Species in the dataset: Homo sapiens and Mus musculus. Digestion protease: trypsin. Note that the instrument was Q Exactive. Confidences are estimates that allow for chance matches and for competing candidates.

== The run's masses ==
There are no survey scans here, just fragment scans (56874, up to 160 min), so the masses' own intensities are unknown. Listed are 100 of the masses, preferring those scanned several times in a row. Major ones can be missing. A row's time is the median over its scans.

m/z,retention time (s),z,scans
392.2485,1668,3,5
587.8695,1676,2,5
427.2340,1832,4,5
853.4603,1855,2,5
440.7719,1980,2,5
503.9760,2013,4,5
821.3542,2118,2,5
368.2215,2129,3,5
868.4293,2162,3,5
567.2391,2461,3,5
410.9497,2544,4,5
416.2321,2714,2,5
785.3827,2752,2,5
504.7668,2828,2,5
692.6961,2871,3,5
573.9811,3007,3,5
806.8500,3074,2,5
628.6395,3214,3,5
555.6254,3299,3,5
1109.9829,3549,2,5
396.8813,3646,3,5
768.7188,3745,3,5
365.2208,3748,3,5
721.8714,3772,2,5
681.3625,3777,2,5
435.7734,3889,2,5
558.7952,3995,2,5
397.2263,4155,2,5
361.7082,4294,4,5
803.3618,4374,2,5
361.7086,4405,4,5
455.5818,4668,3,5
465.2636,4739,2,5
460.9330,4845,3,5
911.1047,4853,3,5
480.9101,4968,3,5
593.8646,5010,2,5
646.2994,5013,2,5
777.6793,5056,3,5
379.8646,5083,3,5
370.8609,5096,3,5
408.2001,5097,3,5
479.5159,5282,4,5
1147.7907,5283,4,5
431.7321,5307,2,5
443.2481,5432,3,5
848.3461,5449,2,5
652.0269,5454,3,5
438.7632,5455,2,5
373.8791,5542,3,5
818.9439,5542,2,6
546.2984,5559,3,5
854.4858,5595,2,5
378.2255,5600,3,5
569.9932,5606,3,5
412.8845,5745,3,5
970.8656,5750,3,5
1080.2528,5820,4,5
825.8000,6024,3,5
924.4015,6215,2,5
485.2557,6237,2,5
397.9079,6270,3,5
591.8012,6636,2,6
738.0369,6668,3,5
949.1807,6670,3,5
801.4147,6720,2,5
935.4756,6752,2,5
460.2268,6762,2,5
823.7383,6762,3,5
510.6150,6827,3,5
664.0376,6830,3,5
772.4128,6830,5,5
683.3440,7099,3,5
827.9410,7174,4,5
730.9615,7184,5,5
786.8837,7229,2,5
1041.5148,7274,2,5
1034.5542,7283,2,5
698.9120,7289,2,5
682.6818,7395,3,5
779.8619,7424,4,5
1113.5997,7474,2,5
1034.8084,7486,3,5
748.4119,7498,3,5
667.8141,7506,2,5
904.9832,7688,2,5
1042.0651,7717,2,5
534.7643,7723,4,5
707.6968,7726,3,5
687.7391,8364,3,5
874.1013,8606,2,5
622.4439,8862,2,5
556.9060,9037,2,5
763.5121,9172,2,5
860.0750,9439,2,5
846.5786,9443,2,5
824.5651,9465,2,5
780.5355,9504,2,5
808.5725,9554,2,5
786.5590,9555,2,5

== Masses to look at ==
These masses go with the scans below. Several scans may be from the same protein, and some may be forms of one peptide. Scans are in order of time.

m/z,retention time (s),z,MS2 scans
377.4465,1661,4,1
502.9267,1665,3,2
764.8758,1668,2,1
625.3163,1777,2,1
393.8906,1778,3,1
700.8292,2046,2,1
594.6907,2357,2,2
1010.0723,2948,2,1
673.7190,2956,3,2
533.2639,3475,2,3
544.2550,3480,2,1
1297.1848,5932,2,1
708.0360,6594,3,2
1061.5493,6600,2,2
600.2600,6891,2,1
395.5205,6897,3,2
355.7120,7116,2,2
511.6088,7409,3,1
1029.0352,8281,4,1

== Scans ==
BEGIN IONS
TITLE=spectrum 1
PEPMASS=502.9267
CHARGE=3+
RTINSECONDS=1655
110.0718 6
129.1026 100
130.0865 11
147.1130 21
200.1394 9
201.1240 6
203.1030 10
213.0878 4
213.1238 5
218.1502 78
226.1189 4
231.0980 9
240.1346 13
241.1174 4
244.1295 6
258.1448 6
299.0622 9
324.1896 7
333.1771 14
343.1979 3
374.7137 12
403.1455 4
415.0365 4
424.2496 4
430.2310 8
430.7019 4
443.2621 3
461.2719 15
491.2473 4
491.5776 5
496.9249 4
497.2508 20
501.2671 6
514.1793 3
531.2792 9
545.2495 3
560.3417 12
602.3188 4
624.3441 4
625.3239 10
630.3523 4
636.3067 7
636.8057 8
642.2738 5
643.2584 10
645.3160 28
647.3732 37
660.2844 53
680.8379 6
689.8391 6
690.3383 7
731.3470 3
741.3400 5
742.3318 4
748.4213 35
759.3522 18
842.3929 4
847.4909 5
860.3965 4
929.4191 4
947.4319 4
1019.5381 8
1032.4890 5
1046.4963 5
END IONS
Proposed sequence: KETEGDVTSVKDAK (0.99)
Peak annotations:
y1	147.1130
y2	218.1502
y3	333.1771
y4	461.2719
y5	560.3417
y6	647.3732
y6^2	324.1896
y7	748.4213
y7^2	374.7137
y8	847.4909
y8^2	424.2496
y10	1019.5381
y12^2	625.3239
y13^2	689.8391
b2	258.1448
b6	660.2844
b7	759.3522
b8	860.3965
b8^2	430.7019
b9	947.4319
b10	1046.4963
b12^2	645.3160
b13^2	680.8379
y1-H2O	129.1026
y1-NH3	130.0865
y2-H2O	200.1394
y2-NH3	201.1240
y4-H2O	443.2621
y6-NH3	630.3523
y10-H2O^2	501.2671
b2-H2O	240.1346
b2-NH3	241.1174
b6-H2O	642.2738
b6-NH3	643.2584
b7-H2O	741.3400
b7-NH3	742.3318
b8-H2O	842.3929
b9-H2O	929.4191
b12-H2O^2	636.3067
b12-NH3^2	636.8057
p-H2O^3	496.9249
p-NH3^3	497.2508
internal ET-CO	203.1030
internal ET-H2O	213.0878
internal ET	231.0980
internal KD	244.1295
internal VKD	343.1979
internal TEGD	403.1455
internal SVKD	430.2310
y13^2 M+1	690.3383

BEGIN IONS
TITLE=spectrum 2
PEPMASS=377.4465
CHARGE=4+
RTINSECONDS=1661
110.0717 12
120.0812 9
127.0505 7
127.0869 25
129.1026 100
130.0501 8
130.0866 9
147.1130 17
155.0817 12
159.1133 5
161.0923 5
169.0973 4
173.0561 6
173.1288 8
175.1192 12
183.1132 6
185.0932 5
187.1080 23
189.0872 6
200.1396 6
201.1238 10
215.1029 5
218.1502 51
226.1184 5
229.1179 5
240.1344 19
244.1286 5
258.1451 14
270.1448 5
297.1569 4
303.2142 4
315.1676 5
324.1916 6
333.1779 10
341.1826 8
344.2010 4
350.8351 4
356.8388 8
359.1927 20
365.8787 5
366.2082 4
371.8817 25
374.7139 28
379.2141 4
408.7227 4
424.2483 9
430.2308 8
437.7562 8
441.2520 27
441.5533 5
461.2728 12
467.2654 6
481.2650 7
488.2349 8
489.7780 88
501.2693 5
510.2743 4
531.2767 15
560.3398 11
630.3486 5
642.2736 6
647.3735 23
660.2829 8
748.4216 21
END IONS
The same neutral mass as scan 1, at another charge and at about the same time. The peaks in common include scan 1's y3, y4, y5, y6, y6^2, y7, y7^2 and y8^2.
Proposed sequence: KETEGDVTSVKDAK (0.99)
Peak annotations:
y1	147.1130
y2	218.1502
y3	333.1779
y4	461.2728
y5	560.3398
y6	647.3735
y6^2	324.1916
y7	748.4216
y7^2	374.7139
y8^2	424.2483
y10^2	510.2743
b2	258.1451
b3	359.1927
b4	488.2349
b6	660.2829
y1-H2O	129.1026
y1-NH3	130.0866
y2-H2O	200.1396
y2-NH3	201.1238
y3-H2O	315.1676
y6-NH3	630.3486
y10-H2O^2	501.2693
b2-H2O	240.1344
b3-H2O	341.1826
b6-H2O	642.2736
internal SVKD	430.2308

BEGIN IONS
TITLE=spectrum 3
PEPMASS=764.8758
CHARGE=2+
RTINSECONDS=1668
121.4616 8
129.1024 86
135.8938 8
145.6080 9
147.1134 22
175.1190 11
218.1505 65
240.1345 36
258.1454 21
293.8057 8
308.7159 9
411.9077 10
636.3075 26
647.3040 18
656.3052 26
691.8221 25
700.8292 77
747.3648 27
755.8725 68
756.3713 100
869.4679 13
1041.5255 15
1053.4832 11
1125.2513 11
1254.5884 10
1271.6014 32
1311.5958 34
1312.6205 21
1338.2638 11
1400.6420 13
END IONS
Proposed sequence: KETEGDVTSVKDAK, carrying a sodium ion in place of a proton (+21.982 Da) at an undetermined site (0.40)
Peak annotations:
y1	147.1134
y2	218.1505
y8	869.4679
y10	1041.5255
y12	1271.6014
y12^2	636.3075
y13	1400.6420
y13^2	700.8292
b2	258.1454
b12	1311.5958
b12^2	656.3052
b13^2	691.8221
y1-H2O	129.1024
y12-NH3	1254.5884
b2-H2O	240.1345
b12-H2O^2	647.3040
p-H2O^2	755.8725
p-NH3^2	756.3713

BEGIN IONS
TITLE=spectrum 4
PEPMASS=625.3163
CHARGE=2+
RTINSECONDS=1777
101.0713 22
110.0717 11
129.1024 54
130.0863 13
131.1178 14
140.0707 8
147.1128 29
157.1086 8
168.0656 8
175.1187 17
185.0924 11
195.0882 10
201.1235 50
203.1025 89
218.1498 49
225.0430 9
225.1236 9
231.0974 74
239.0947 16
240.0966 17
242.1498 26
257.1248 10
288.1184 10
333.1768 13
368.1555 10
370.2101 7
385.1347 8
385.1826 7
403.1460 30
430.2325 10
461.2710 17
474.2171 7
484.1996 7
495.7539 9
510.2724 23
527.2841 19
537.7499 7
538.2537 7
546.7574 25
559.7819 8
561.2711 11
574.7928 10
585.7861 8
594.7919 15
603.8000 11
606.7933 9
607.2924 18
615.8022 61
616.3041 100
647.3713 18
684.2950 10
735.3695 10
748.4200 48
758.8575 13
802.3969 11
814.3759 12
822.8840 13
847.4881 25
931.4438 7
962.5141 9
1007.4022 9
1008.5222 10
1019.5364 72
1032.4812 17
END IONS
Relative to scan 2, this peptide measures about 257.14 Da lighter. The peaks in common include scan 2's y1, y2, y3, y4, y6, y7 and y10^2. Shifted by that mass: that scan's b4 to 231.0974 (b2 here), b6 to 403.1460 (b4 here).
Proposed sequence: TEGDVTSVKDAK (0.99)
Peak annotations:
y1	147.1128
y2	218.1498
y3	333.1768
y4	461.2710
y6	647.3713
y7	748.4200
y8	847.4881
y9	962.5141
y10	1019.5364
y10^2	510.2724
y11^2	574.7928
b2	231.0974
b3	288.1184
b4	403.1460
b10	1032.4812
y1-H2O	129.1024
y1-NH3	130.0863
y2-NH3	201.1235
b4-H2O	385.1347
b5-H2O	484.1996
a2	203.1025
internal SVKD	430.2325

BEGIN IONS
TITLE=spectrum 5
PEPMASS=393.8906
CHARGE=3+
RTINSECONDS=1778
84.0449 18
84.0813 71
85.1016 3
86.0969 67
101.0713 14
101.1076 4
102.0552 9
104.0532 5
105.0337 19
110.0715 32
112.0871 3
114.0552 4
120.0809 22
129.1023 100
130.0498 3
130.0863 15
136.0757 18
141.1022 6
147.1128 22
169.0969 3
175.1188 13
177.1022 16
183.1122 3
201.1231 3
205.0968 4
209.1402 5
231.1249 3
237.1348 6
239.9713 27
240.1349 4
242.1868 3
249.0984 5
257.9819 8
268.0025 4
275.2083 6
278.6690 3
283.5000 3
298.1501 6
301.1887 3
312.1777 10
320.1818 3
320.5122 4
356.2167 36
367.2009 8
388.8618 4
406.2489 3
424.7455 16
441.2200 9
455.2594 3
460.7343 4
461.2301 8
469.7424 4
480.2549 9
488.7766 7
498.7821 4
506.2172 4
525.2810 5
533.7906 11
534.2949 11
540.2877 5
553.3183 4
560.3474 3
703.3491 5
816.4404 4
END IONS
Proposed sequence: IKQEQFMKK (0.99)
Peak annotations:
y1	147.1128
y2	275.2083
y3	406.2489
y4	553.3183
y7^2	469.7424
y8^2	533.7906
b2	242.1868
y1-H2O	129.1023
y1-NH3	130.0863
y7-H2O^2	460.7343
y7-NH3^2	461.2301
y8-NH3^2	525.2810
imm. E-H2O	84.0449
imm. K-NH3	84.0813
imm. L/I	86.0969
imm. Q	101.0713
imm. K	101.1076
imm. E	102.0552
imm. M	104.0532
imm. F	120.0809
y8^2 M+1	534.2949

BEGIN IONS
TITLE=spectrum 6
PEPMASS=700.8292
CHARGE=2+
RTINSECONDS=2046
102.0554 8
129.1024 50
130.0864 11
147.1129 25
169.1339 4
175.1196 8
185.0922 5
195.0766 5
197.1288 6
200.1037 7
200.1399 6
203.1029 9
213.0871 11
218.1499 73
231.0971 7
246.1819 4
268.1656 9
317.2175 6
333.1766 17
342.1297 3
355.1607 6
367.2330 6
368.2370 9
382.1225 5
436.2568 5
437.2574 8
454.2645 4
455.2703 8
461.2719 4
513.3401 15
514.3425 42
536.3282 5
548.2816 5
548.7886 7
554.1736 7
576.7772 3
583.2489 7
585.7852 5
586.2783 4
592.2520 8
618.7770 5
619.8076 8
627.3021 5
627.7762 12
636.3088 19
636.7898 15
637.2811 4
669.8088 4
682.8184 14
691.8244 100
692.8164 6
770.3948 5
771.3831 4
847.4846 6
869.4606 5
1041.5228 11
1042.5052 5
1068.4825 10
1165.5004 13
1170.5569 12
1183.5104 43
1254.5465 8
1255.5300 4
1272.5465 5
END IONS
Relative to scan 2, the neutral mass is about 106.11 Da lighter. Recurring here: scan 2's y1, y2, y3 and y4. Shifted by that mass: scan 2's b6 to 554.1736 (b5 here).
Proposed sequence: ETEGDVTSVKDAK with a sodium ion in place of a proton (+21.982 Da); the site is not settled (0.90)
Peak annotations:
y1	147.1129
y2	218.1499
y3	333.1766
y4	461.2719
y8	847.4846
y10	1041.5228
y11	1170.5569
y11^2	585.7852
y12^2	636.3088
b2	231.0971
b5	554.1736
b10	1068.4825
b11	1183.5104
b12	1254.5465
b12^2	627.7762
y1-H2O	129.1024
y1-NH3	130.0864
y2-H2O	200.1399
y11-H2O^2	576.7772
y12-H2O^2	627.3021
b2-H2O	213.0871
b3-H2O	342.1297
b11-H2O	1165.5004
b11-H2O^2	583.2489
b12-H2O^2	618.7770
a1	102.0554
a2	203.1029
p-H2O^2	691.8244

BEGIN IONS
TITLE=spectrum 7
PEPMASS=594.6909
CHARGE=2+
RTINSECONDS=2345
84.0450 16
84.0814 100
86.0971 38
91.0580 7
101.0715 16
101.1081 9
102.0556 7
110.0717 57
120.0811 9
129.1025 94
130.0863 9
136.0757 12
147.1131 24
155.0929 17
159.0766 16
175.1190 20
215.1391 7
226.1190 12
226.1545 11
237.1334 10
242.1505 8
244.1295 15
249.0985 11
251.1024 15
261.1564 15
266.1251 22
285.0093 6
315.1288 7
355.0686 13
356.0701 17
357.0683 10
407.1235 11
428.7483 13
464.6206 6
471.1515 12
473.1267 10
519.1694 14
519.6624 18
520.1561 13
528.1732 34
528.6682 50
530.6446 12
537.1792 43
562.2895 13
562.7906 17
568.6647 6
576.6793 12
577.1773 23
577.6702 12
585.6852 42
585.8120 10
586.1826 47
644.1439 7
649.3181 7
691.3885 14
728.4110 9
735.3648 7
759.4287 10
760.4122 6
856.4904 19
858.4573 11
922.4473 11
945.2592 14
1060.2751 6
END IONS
Proposed sequence: unassigned

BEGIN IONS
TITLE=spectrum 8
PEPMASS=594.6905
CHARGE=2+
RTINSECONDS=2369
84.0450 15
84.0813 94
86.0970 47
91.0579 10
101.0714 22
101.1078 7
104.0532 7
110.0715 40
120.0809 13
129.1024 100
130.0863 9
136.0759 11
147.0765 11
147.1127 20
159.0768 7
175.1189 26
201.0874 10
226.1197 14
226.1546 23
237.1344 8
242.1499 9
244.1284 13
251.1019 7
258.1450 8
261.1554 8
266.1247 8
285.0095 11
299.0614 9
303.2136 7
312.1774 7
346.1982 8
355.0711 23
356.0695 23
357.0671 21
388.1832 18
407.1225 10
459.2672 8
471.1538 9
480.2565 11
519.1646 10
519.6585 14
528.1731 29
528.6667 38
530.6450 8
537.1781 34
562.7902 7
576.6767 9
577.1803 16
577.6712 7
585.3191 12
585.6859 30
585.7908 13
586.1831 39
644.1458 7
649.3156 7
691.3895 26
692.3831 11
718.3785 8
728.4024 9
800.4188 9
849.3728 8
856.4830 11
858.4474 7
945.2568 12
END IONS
Proposed sequence: no reliable match

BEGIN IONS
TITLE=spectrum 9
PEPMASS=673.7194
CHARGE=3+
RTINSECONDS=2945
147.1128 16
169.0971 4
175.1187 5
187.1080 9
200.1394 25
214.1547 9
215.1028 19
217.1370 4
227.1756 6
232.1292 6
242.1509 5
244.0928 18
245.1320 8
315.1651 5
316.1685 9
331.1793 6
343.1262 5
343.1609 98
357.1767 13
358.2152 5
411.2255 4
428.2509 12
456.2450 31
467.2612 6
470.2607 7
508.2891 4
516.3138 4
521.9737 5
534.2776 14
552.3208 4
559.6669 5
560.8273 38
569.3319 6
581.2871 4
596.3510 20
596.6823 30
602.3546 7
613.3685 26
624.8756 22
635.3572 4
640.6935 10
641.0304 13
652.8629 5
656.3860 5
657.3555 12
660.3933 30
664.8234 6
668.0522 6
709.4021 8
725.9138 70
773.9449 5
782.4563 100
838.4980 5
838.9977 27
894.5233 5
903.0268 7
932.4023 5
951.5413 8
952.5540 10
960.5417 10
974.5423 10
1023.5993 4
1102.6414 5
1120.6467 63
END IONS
Proposed sequence: VDQIIMAKPAGGPKPPSGKK (0.99)
Peak annotations:
y1	147.1128
y5	516.3138
y6	613.3685
y10	952.5540
y11	1023.5993
y12	1120.6467
y12^2	560.8273
y13^2	624.8756
y14^2	660.3933
y15^2	725.9138
y16^2	782.4563
y17^2	838.9977
y17^3	559.6669
y18^2	903.0268
y18^3	602.3546
y19^2	960.5417
y19^3	640.6935
b2	215.1028
b3	343.1609
b4	456.2450
b5	569.3319
y12-H2O	1102.6414
y16-NH3^2	773.9449
y19-H2O^2	951.5413
a2	187.1080
a3	315.1651
a4	428.2509
internal PA	169.0971
internal AK	200.1394
internal QI-CO	214.1547
internal IM-CO	217.1370
internal II	227.1756
internal QI	242.1509
internal DQ	244.0928
internal IM	245.1320
internal IMA	316.1685
internal MAK	331.1793
internal DQI	357.1767
internal IIM	358.2152
internal PPSGK	467.2612
internal DQII	470.2607
internal PAGGPK	508.2891
y19^3 M+1	641.0304

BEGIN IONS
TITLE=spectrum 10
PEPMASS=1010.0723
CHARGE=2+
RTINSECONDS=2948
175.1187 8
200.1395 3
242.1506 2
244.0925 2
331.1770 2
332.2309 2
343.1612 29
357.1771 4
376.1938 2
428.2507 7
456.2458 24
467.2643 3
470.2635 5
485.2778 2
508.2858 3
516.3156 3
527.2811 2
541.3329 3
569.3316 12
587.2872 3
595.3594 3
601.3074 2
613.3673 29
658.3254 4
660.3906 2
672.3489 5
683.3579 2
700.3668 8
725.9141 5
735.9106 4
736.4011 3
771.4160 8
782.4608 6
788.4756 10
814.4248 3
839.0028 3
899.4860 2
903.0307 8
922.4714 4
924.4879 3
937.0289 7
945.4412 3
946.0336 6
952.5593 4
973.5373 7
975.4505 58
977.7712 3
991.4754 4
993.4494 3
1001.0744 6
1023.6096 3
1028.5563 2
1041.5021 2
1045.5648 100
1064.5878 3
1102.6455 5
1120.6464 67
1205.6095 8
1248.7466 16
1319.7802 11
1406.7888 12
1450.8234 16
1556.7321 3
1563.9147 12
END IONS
Same neutral mass as scan 9, in a different charge state and at about the same time. Recurring here: scan 9's y10, y11, y12, y14^2, y15^2, y16^2, y17^2 and y18^2.
Proposed sequence: VDQIIMAKPAGGPKPPSGKK (0.99)
Peak annotations:
y3	332.2309
y5	516.3156
y6	613.3673
y10	952.5593
y11	1023.6096
y12	1120.6464
y13	1248.7466
y14	1319.7802
y14^2	660.3906
y15	1450.8234
y15^2	725.9141
y16	1563.9147
y16^2	782.4608
y17^2	839.0028
y18^2	903.0307
b3	343.1612
b4	456.2458
b5	569.3316
b6	700.3668
b7	771.4160
b14	1406.7888
b19^2	937.0289
y6-H2O	595.3594
y12-H2O	1102.6455
a4	428.2507
a5	541.3329
p-H2O^2	1001.0744
internal AK	200.1395
internal QI	242.1506
internal DQ	244.0925
internal DQI	357.1771
internal PPSGK	467.2643
internal DQII	470.2635
internal PAGGPK	508.2858

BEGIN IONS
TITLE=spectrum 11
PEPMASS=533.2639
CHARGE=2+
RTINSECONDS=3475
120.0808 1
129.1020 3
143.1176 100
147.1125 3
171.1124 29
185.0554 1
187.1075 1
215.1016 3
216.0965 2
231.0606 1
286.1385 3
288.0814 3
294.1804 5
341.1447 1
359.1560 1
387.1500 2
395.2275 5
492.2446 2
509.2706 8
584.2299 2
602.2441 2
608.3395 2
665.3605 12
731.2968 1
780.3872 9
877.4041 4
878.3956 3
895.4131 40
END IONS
Proposed sequence: AVDDGVNTFK (0.99)
Peak annotations:
y1	147.1125
y2	294.1804
y3	395.2275
y4	509.2706
y5	608.3395
y6	665.3605
y7	780.3872
y8	895.4131
b2	171.1124
b3	286.1385
y1-H2O	129.1020
y4-NH3	492.2446
y8-H2O	877.4041
a2	143.1176
internal VD-CO	187.1075
internal VD	215.1016
internal NT	216.0965
internal DD	231.0606
internal DDG	288.0814
internal VDDG	387.1500
imm. F	120.0808

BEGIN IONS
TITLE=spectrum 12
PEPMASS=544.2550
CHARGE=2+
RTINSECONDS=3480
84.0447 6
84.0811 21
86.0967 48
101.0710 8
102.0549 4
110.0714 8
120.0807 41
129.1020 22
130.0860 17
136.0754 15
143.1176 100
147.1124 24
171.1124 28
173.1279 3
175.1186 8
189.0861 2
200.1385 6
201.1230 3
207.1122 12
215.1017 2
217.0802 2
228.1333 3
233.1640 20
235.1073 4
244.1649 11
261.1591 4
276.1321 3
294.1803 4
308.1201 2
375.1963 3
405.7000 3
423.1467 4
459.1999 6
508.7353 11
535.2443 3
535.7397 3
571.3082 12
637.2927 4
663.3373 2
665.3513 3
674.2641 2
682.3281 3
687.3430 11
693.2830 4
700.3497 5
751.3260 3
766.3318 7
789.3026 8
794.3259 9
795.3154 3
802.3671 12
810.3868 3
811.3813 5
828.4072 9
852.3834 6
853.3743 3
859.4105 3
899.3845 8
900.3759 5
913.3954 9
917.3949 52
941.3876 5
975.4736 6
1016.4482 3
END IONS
Compared with scan 11, the neutral mass is about 21.98 Da heavier. Recurring here: that scan's b2, y1 and y2. Moved by the same mass: that scan's y7 to 802.3671, y8 to 917.3949.
Proposed sequence: AVDDGVNTFK with a sodium ion in place of a proton (+21.982 Da); the site is not settled (0.90)
Peak annotations:
y1	147.1124
y2	294.1803
y7	802.3671
y8	917.3949
y8^2	459.1999
y9^2	508.7353
b2	171.1124
b4	423.1467
b7	693.2830
b8	794.3259
b9	941.3876
y1-H2O	129.1020
y1-NH3	130.0860
y8-H2O	899.3845
y8-NH3	900.3759
a2	143.1176
a8	766.3318
a9	913.3954
p-H2O^2	535.2443
p-NH3^2	535.7397
internal VD	215.1017
imm. K-NH3	84.0811
imm. F	120.0807

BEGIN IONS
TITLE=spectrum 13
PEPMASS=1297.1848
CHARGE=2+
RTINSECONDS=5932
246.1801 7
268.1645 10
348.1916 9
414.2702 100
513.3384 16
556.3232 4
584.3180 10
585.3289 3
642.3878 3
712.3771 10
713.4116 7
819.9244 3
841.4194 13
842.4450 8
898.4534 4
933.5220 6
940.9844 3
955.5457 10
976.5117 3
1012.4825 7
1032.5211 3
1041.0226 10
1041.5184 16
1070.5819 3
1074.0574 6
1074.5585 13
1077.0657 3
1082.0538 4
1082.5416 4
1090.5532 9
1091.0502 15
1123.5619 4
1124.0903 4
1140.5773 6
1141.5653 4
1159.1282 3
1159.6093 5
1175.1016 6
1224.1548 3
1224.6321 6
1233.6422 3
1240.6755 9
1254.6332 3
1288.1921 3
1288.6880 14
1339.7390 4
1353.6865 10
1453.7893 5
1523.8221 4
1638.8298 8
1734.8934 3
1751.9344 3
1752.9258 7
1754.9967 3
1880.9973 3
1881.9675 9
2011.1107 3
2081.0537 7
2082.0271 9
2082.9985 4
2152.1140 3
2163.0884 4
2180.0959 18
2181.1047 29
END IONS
Proposed sequence: LYAVHQEGNKNVGLDIEAEVPAVK (0.99)
Peak annotations:
y2	246.1801
y4	414.2702
y5	513.3384
y6	642.3878
y7	713.4116
y8	842.4450
y9	955.5457
y10	1070.5819
y12	1240.6755
y13	1339.7390
y14	1453.7893
y17	1752.9258
y18	1881.9675
y20^2	1074.0574
y22^2	1159.1282
b3	348.1916
b5	584.3180
b6	712.3771
b7	841.4194
b8	898.4534
b9	1012.4825
b10	1140.5773
b11	1254.6332
b12	1353.6865
b14	1523.8221
b15	1638.8298
b15^2	819.9244
b16	1751.9344
b17^2	940.9844
b18^2	976.5117
b19	2081.0537
b19^2	1041.0226
b20	2180.0959
b20^2	1090.5532
b23^2	1224.1548
b10-NH3	1123.5619
b16-NH3	1734.8934
b19-NH3^2	1032.5211
b20-NH3	2163.0884
b20-NH3^2	1082.0538
a5	556.3232
a20	2152.1140
p-H2O^2	1288.1921
p-NH3^2	1288.6880
internal VPA	268.1645
b19^2 M+1	1041.5184
y20^2 M+1	1074.5585
b20^2 M+1	1091.0502
b20 M+1	2181.1047

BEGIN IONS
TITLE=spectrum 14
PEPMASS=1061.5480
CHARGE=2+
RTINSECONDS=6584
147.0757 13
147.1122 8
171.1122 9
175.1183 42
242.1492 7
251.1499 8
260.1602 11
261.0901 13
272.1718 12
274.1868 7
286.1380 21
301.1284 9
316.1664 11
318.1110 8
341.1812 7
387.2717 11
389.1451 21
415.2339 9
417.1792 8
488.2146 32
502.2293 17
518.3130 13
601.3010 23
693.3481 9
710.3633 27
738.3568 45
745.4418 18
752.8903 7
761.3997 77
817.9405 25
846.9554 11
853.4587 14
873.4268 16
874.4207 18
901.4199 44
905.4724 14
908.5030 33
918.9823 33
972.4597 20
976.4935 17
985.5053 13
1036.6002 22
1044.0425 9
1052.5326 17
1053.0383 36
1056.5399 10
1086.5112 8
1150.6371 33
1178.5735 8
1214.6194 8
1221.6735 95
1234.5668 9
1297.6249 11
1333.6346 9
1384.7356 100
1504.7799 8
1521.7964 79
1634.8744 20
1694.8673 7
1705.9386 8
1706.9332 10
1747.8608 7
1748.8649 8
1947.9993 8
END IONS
Proposed sequence: VADMALHYANKYNIMLVR (0.99)
Peak annotations:
y1	175.1183
y2	274.1868
y3	387.2717
y4	518.3130
y6	745.4418
y7	908.5030
y8	1036.6002
y9	1150.6371
y10	1221.6735
y11	1384.7356
y12	1521.7964
y12^2	761.3997
y13	1634.8744
y13^2	817.9405
y14	1705.9386
y14^2	853.4587
y15^2	918.9823
y16^2	976.4935
b2	171.1122
b3	286.1380
b4	417.1792
b5	488.2146
b6	601.3010
b7	738.3568
b8	901.4199
b9	972.4597
b10	1086.5112
b17	1947.9993
y12-NH3	1504.7799
y12-NH3^2	752.8903
a7	710.3633
a8	873.4268
p-H2O^2	1052.5326
p-NH3^2	1053.0383
internal LH	251.1499
internal HY	301.1284
internal MAL	316.1664
internal ADM	318.1110
internal ADMA	389.1451
y14 M+1	1706.9332

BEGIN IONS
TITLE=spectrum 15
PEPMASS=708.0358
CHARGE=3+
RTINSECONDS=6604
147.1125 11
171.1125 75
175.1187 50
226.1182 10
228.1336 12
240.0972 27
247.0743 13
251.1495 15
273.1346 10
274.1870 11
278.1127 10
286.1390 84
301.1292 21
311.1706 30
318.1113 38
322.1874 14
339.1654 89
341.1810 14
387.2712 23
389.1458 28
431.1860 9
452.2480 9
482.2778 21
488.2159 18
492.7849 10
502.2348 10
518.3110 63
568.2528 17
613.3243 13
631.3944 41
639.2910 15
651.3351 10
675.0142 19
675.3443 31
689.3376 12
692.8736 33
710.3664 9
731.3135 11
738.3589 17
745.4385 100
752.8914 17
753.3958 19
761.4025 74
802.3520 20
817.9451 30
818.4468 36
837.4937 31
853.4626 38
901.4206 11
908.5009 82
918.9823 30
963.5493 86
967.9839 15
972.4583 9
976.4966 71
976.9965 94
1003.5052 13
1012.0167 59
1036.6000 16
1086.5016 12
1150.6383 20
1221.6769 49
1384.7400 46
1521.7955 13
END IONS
The same neutral mass as scan 14, at another charge and at about the same time. Shared peaks include scan 14's y10, y11, y12, y12^2, y13^2, y14^2, y15^2 and y16^2.
Proposed sequence: VADMALHYANKYNIMLVR (0.99)
Peak annotations:
y1	175.1187
y2	274.1870
y3	387.2712
y4	518.3110
y5	631.3944
y6	745.4385
y7	908.5009
y8	1036.6000
y9	1150.6383
y10	1221.6769
y11	1384.7400
y11^2	692.8736
y12	1521.7955
y12^2	761.4025
y13^2	817.9451
y14^2	853.4626
y15^2	918.9823
y16^2	976.4966
y16^3	651.3351
y17^2	1012.0167
y17^3	675.0142
b2	171.1125
b3	286.1390
b5	488.2159
b7	738.3589
b8	901.4206
b9	972.4583
b10	1086.5016
b12^2	689.3376
y12-NH3^2	752.8914
y16-NH3^2	967.9839
y17-NH3^2	1003.5052
a7	710.3664
internal NI	228.1336
internal DM	247.0743
internal LH	251.1495
internal HY-CO	273.1346
internal YN	278.1127
internal HY	301.1292
internal ADM	318.1113
internal ALH	322.1874
internal ADMA	389.1458
y17^3 M+1	675.3443
y12-NH3^2 M+1	753.3958
y13^2 M+1	818.4468
y16^2 M+1	976.9965

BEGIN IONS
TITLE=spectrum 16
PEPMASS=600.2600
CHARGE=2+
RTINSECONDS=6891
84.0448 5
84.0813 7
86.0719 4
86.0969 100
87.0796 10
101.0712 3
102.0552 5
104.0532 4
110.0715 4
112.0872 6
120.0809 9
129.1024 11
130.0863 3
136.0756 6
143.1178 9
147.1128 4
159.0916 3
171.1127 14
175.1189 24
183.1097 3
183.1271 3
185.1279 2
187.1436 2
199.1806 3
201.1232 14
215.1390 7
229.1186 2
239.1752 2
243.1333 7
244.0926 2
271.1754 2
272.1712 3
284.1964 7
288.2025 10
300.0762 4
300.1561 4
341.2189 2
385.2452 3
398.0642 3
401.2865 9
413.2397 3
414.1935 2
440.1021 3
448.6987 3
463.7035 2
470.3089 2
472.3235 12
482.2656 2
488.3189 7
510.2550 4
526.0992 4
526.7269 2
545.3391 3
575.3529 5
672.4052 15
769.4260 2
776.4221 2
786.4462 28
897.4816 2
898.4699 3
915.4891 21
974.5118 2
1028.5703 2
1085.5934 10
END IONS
Proposed sequence: DIDEVSSLLR with an iron(III) ion in place of three protons (+52.911 Da) (unlocalised) (0.90)
Peak annotations:
y1	175.1189
y2	288.2025
y3	401.2865
y4	488.3189
y5	575.3529
b2	229.1186
b4	526.0992
y2-NH3	271.1754
y4-H2O	470.3089
a2	201.1232
imm. E-H2O	84.0448
imm. L/I	86.0969
imm. E	102.0552
imm. R-NH3	112.0872

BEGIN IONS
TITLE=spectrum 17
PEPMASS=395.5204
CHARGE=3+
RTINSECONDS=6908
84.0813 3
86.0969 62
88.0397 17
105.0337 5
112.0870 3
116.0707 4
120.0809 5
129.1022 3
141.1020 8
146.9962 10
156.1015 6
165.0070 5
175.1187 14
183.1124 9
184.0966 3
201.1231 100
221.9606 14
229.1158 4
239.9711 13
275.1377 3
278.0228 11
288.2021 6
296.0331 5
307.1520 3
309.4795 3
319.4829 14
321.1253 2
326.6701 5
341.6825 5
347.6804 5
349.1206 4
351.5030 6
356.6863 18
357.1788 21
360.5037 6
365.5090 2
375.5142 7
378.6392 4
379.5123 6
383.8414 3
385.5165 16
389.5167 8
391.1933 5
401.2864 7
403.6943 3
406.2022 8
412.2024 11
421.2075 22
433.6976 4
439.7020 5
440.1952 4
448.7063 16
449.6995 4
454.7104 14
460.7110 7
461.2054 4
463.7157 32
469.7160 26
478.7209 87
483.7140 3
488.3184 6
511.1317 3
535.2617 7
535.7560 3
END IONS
Compared with scan 16, this peptide measures about 14.97 Da lighter. Recurring here: that scan's b2, y1, y2, y3 and y4. Shifted by that mass: scan 16's b4 to 511.1317.
Proposed sequence: DIDEVSSLLR plus a calcium ion in place of two protons (+37.947 Da), site not determined (0.90)
Peak annotations:
y1	175.1187
y2	288.2021
y3	401.2864
y4	488.3184
y7^2	421.2075
y8^2	478.7209
y8^3	319.4829
y9^2	535.2617
y9^3	357.1788
b2	229.1158
b4	511.1317
y7-H2O^2	412.2024
y8-H2O^2	469.7160
a1	88.0397
a2	201.1231
p-H2O^3	389.5167
imm. L/I	86.0969
imm. R-NH3	112.0870

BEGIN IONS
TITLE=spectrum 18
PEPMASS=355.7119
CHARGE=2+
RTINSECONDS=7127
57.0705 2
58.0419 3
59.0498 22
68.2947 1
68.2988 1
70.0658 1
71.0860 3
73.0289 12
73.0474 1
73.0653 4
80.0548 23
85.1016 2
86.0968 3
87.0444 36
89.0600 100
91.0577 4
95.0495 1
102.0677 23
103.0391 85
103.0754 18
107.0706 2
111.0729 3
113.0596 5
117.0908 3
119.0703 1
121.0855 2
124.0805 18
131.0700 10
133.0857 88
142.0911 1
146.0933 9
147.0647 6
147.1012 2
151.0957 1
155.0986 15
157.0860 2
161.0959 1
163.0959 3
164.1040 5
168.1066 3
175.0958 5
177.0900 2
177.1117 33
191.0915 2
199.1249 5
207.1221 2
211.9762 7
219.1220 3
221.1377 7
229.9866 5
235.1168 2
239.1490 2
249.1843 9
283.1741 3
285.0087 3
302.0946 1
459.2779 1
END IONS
Proposed sequence: no confident match

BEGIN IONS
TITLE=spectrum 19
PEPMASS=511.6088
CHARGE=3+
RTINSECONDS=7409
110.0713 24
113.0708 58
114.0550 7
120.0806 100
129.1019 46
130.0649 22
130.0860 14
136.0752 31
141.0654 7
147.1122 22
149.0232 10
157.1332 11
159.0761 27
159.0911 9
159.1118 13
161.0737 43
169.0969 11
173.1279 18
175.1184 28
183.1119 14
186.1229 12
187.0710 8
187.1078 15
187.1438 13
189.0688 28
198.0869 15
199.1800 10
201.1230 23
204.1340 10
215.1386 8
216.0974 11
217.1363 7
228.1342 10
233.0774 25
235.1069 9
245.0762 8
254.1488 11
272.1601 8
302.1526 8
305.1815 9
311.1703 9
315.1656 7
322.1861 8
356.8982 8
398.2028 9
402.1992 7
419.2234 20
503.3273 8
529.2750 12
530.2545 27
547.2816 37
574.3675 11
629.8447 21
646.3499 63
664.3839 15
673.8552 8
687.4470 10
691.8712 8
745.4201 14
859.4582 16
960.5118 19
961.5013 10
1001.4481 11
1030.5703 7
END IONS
Proposed sequence: GMLSAITNVVQNTGK (0.85) / GMLSALTNVVQNTGK (0.10)
The sequence fits with Ile and with Leu.
Peak annotations for the first candidate:
y1	147.1122
y2	204.1340
y3	305.1815
y4	419.2234
y5	547.2816
y6	646.3499
y7	745.4201
y8	859.4582
y9	960.5118
b2	189.0688
b3	302.1526
y1-H2O	129.1019
y1-NH3	130.0860
y2-H2O	186.1229
y2-NH3	187.1078
y4-NH3	402.1992
y5-H2O	529.2750
y5-NH3	530.2545
y6-NH3^2	315.1656
a2	161.0737
internal LSA-H2O	254.1488
internal LSA	272.1601

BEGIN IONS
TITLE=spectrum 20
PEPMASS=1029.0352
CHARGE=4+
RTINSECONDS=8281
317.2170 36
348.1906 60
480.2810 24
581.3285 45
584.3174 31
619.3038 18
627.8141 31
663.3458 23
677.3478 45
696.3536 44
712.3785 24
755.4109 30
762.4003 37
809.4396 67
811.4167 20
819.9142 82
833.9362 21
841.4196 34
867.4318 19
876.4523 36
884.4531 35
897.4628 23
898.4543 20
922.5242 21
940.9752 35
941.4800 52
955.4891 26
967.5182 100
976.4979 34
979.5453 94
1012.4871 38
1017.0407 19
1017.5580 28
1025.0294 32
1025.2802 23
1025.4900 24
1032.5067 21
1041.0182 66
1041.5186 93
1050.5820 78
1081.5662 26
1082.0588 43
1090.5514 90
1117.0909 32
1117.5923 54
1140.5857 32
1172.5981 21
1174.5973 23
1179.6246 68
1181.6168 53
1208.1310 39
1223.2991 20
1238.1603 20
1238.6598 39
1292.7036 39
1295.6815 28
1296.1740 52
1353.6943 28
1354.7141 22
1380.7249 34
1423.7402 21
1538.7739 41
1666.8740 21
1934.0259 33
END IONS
Against scan 13, the neutral mass is about 1519.76 Da heavier. Shared peaks include scan 13's b9, b10, b12, b15^2, b17^2, b18^2, b19^2 and b20^2. Shifted by that mass: that scan's y4 to 1934.0259 (y18 here).
Proposed sequence: LYAVHQEGNKNVGLDIEAEVPAVKDMLEAGILDTYLGK (0.99)
Peak annotations:
y3	317.2170
y4	480.2810
y5	581.3285
y6	696.3536
y7	809.4396
y8	922.5242
y9	979.5453
y10	1050.5820
y11	1179.6246
y12	1292.7036
y13	1423.7402
y14	1538.7739
y15	1666.8740
y15^2	833.9362
y18	1934.0259
y18^2	967.5182
y19^2	1017.0407
y20^2	1081.5662
y21^2	1117.0909
y22^2	1181.6168
y23^2	1238.1603
y24^2	1295.6815
y26^2	1380.7249
b3	348.1906
b5	584.3174
b6	712.3785
b7	841.4196
b9	1012.4871
b10	1140.5857
b11^2	627.8141
b12	1353.6943
b12^2	677.3478
b14^2	762.4003
b15^2	819.9142
b16^2	876.4523
b17^2	940.9752
b18^2	976.4979
b19^2	1041.0182
b20^2	1090.5514
b22^2	1174.5973
b25^3	897.4628
y22-H2O^2	1172.5981
b11-NH3^2	619.3038
b19-NH3^2	1032.5067
b17^2 M+1	941.4800
b19^2 M+1	1041.5186
y20^2 M+1	1082.0588
y21^2 M+1	1117.5923
y23^2 M+1	1238.6598
y24^2 M+1	1296.1740

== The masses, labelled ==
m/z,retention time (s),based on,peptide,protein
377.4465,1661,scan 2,KETEGDVTSVKDAK,CCT8
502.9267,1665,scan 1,KETEGDVTSVKDAK,CCT8
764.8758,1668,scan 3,"KETEGDVTSVKDAK, carrying a sodium ion in place of a proton (+21.982 Da) at an undetermined site (only a guess)","CCT8, if the peptide is right"
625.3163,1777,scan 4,TEGDVTSVKDAK,CCT8
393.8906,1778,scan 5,IKQEQFMKK,MRPS15
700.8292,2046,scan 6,ETEGDVTSVKDAK with a sodium ion in place of a proton (+21.982 Da); the site is not settled,CCT8
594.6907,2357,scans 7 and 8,unknown,-
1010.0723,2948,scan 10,VDQIIMAKPAGGPKPPSGKK,CCT8
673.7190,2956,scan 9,VDQIIMAKPAGGPKPPSGKK,CCT8
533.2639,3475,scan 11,AVDDGVNTFK,CCT8
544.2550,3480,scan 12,"AVDDGVNTFK, carrying a sodium ion in place of a proton (+21.982 Da) at an undetermined site",CCT8
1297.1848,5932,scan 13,LYAVHQEGNKNVGLDIEAEVPAVK,CCT8
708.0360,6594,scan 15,VADMALHYANKYNIMLVR,CCT8
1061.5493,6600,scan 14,VADMALHYANKYNIMLVR,CCT8
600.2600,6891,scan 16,DIDEVSSLLR + an iron(III) ion in place of three protons (+52.911 Da) (site open),CCT8
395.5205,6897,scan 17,DIDEVSSLLR with a calcium ion in place of two protons (+37.947 Da); the site is not settled,CCT8
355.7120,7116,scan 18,unknown,-
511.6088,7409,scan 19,GMLSAITNVVQNTGK,FAM114A1
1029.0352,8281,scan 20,LYAVHQEGNKNVGLDIEAEVPAVKDMLEAGILDTYLGK,CCT8

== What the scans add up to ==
- Scans 1, 2, 4, 6, 9, 10, 11, 12, 13, 14, 15, 16, 17 and 20: 9 peptides of T-complex protein 1 subunit theta (CCT8, P50990). These scans cover residues 156-165, 225-238, 297-314, 391-400, 467-504 and 521-540 of its 548 residues. Scan 3 may belong here too.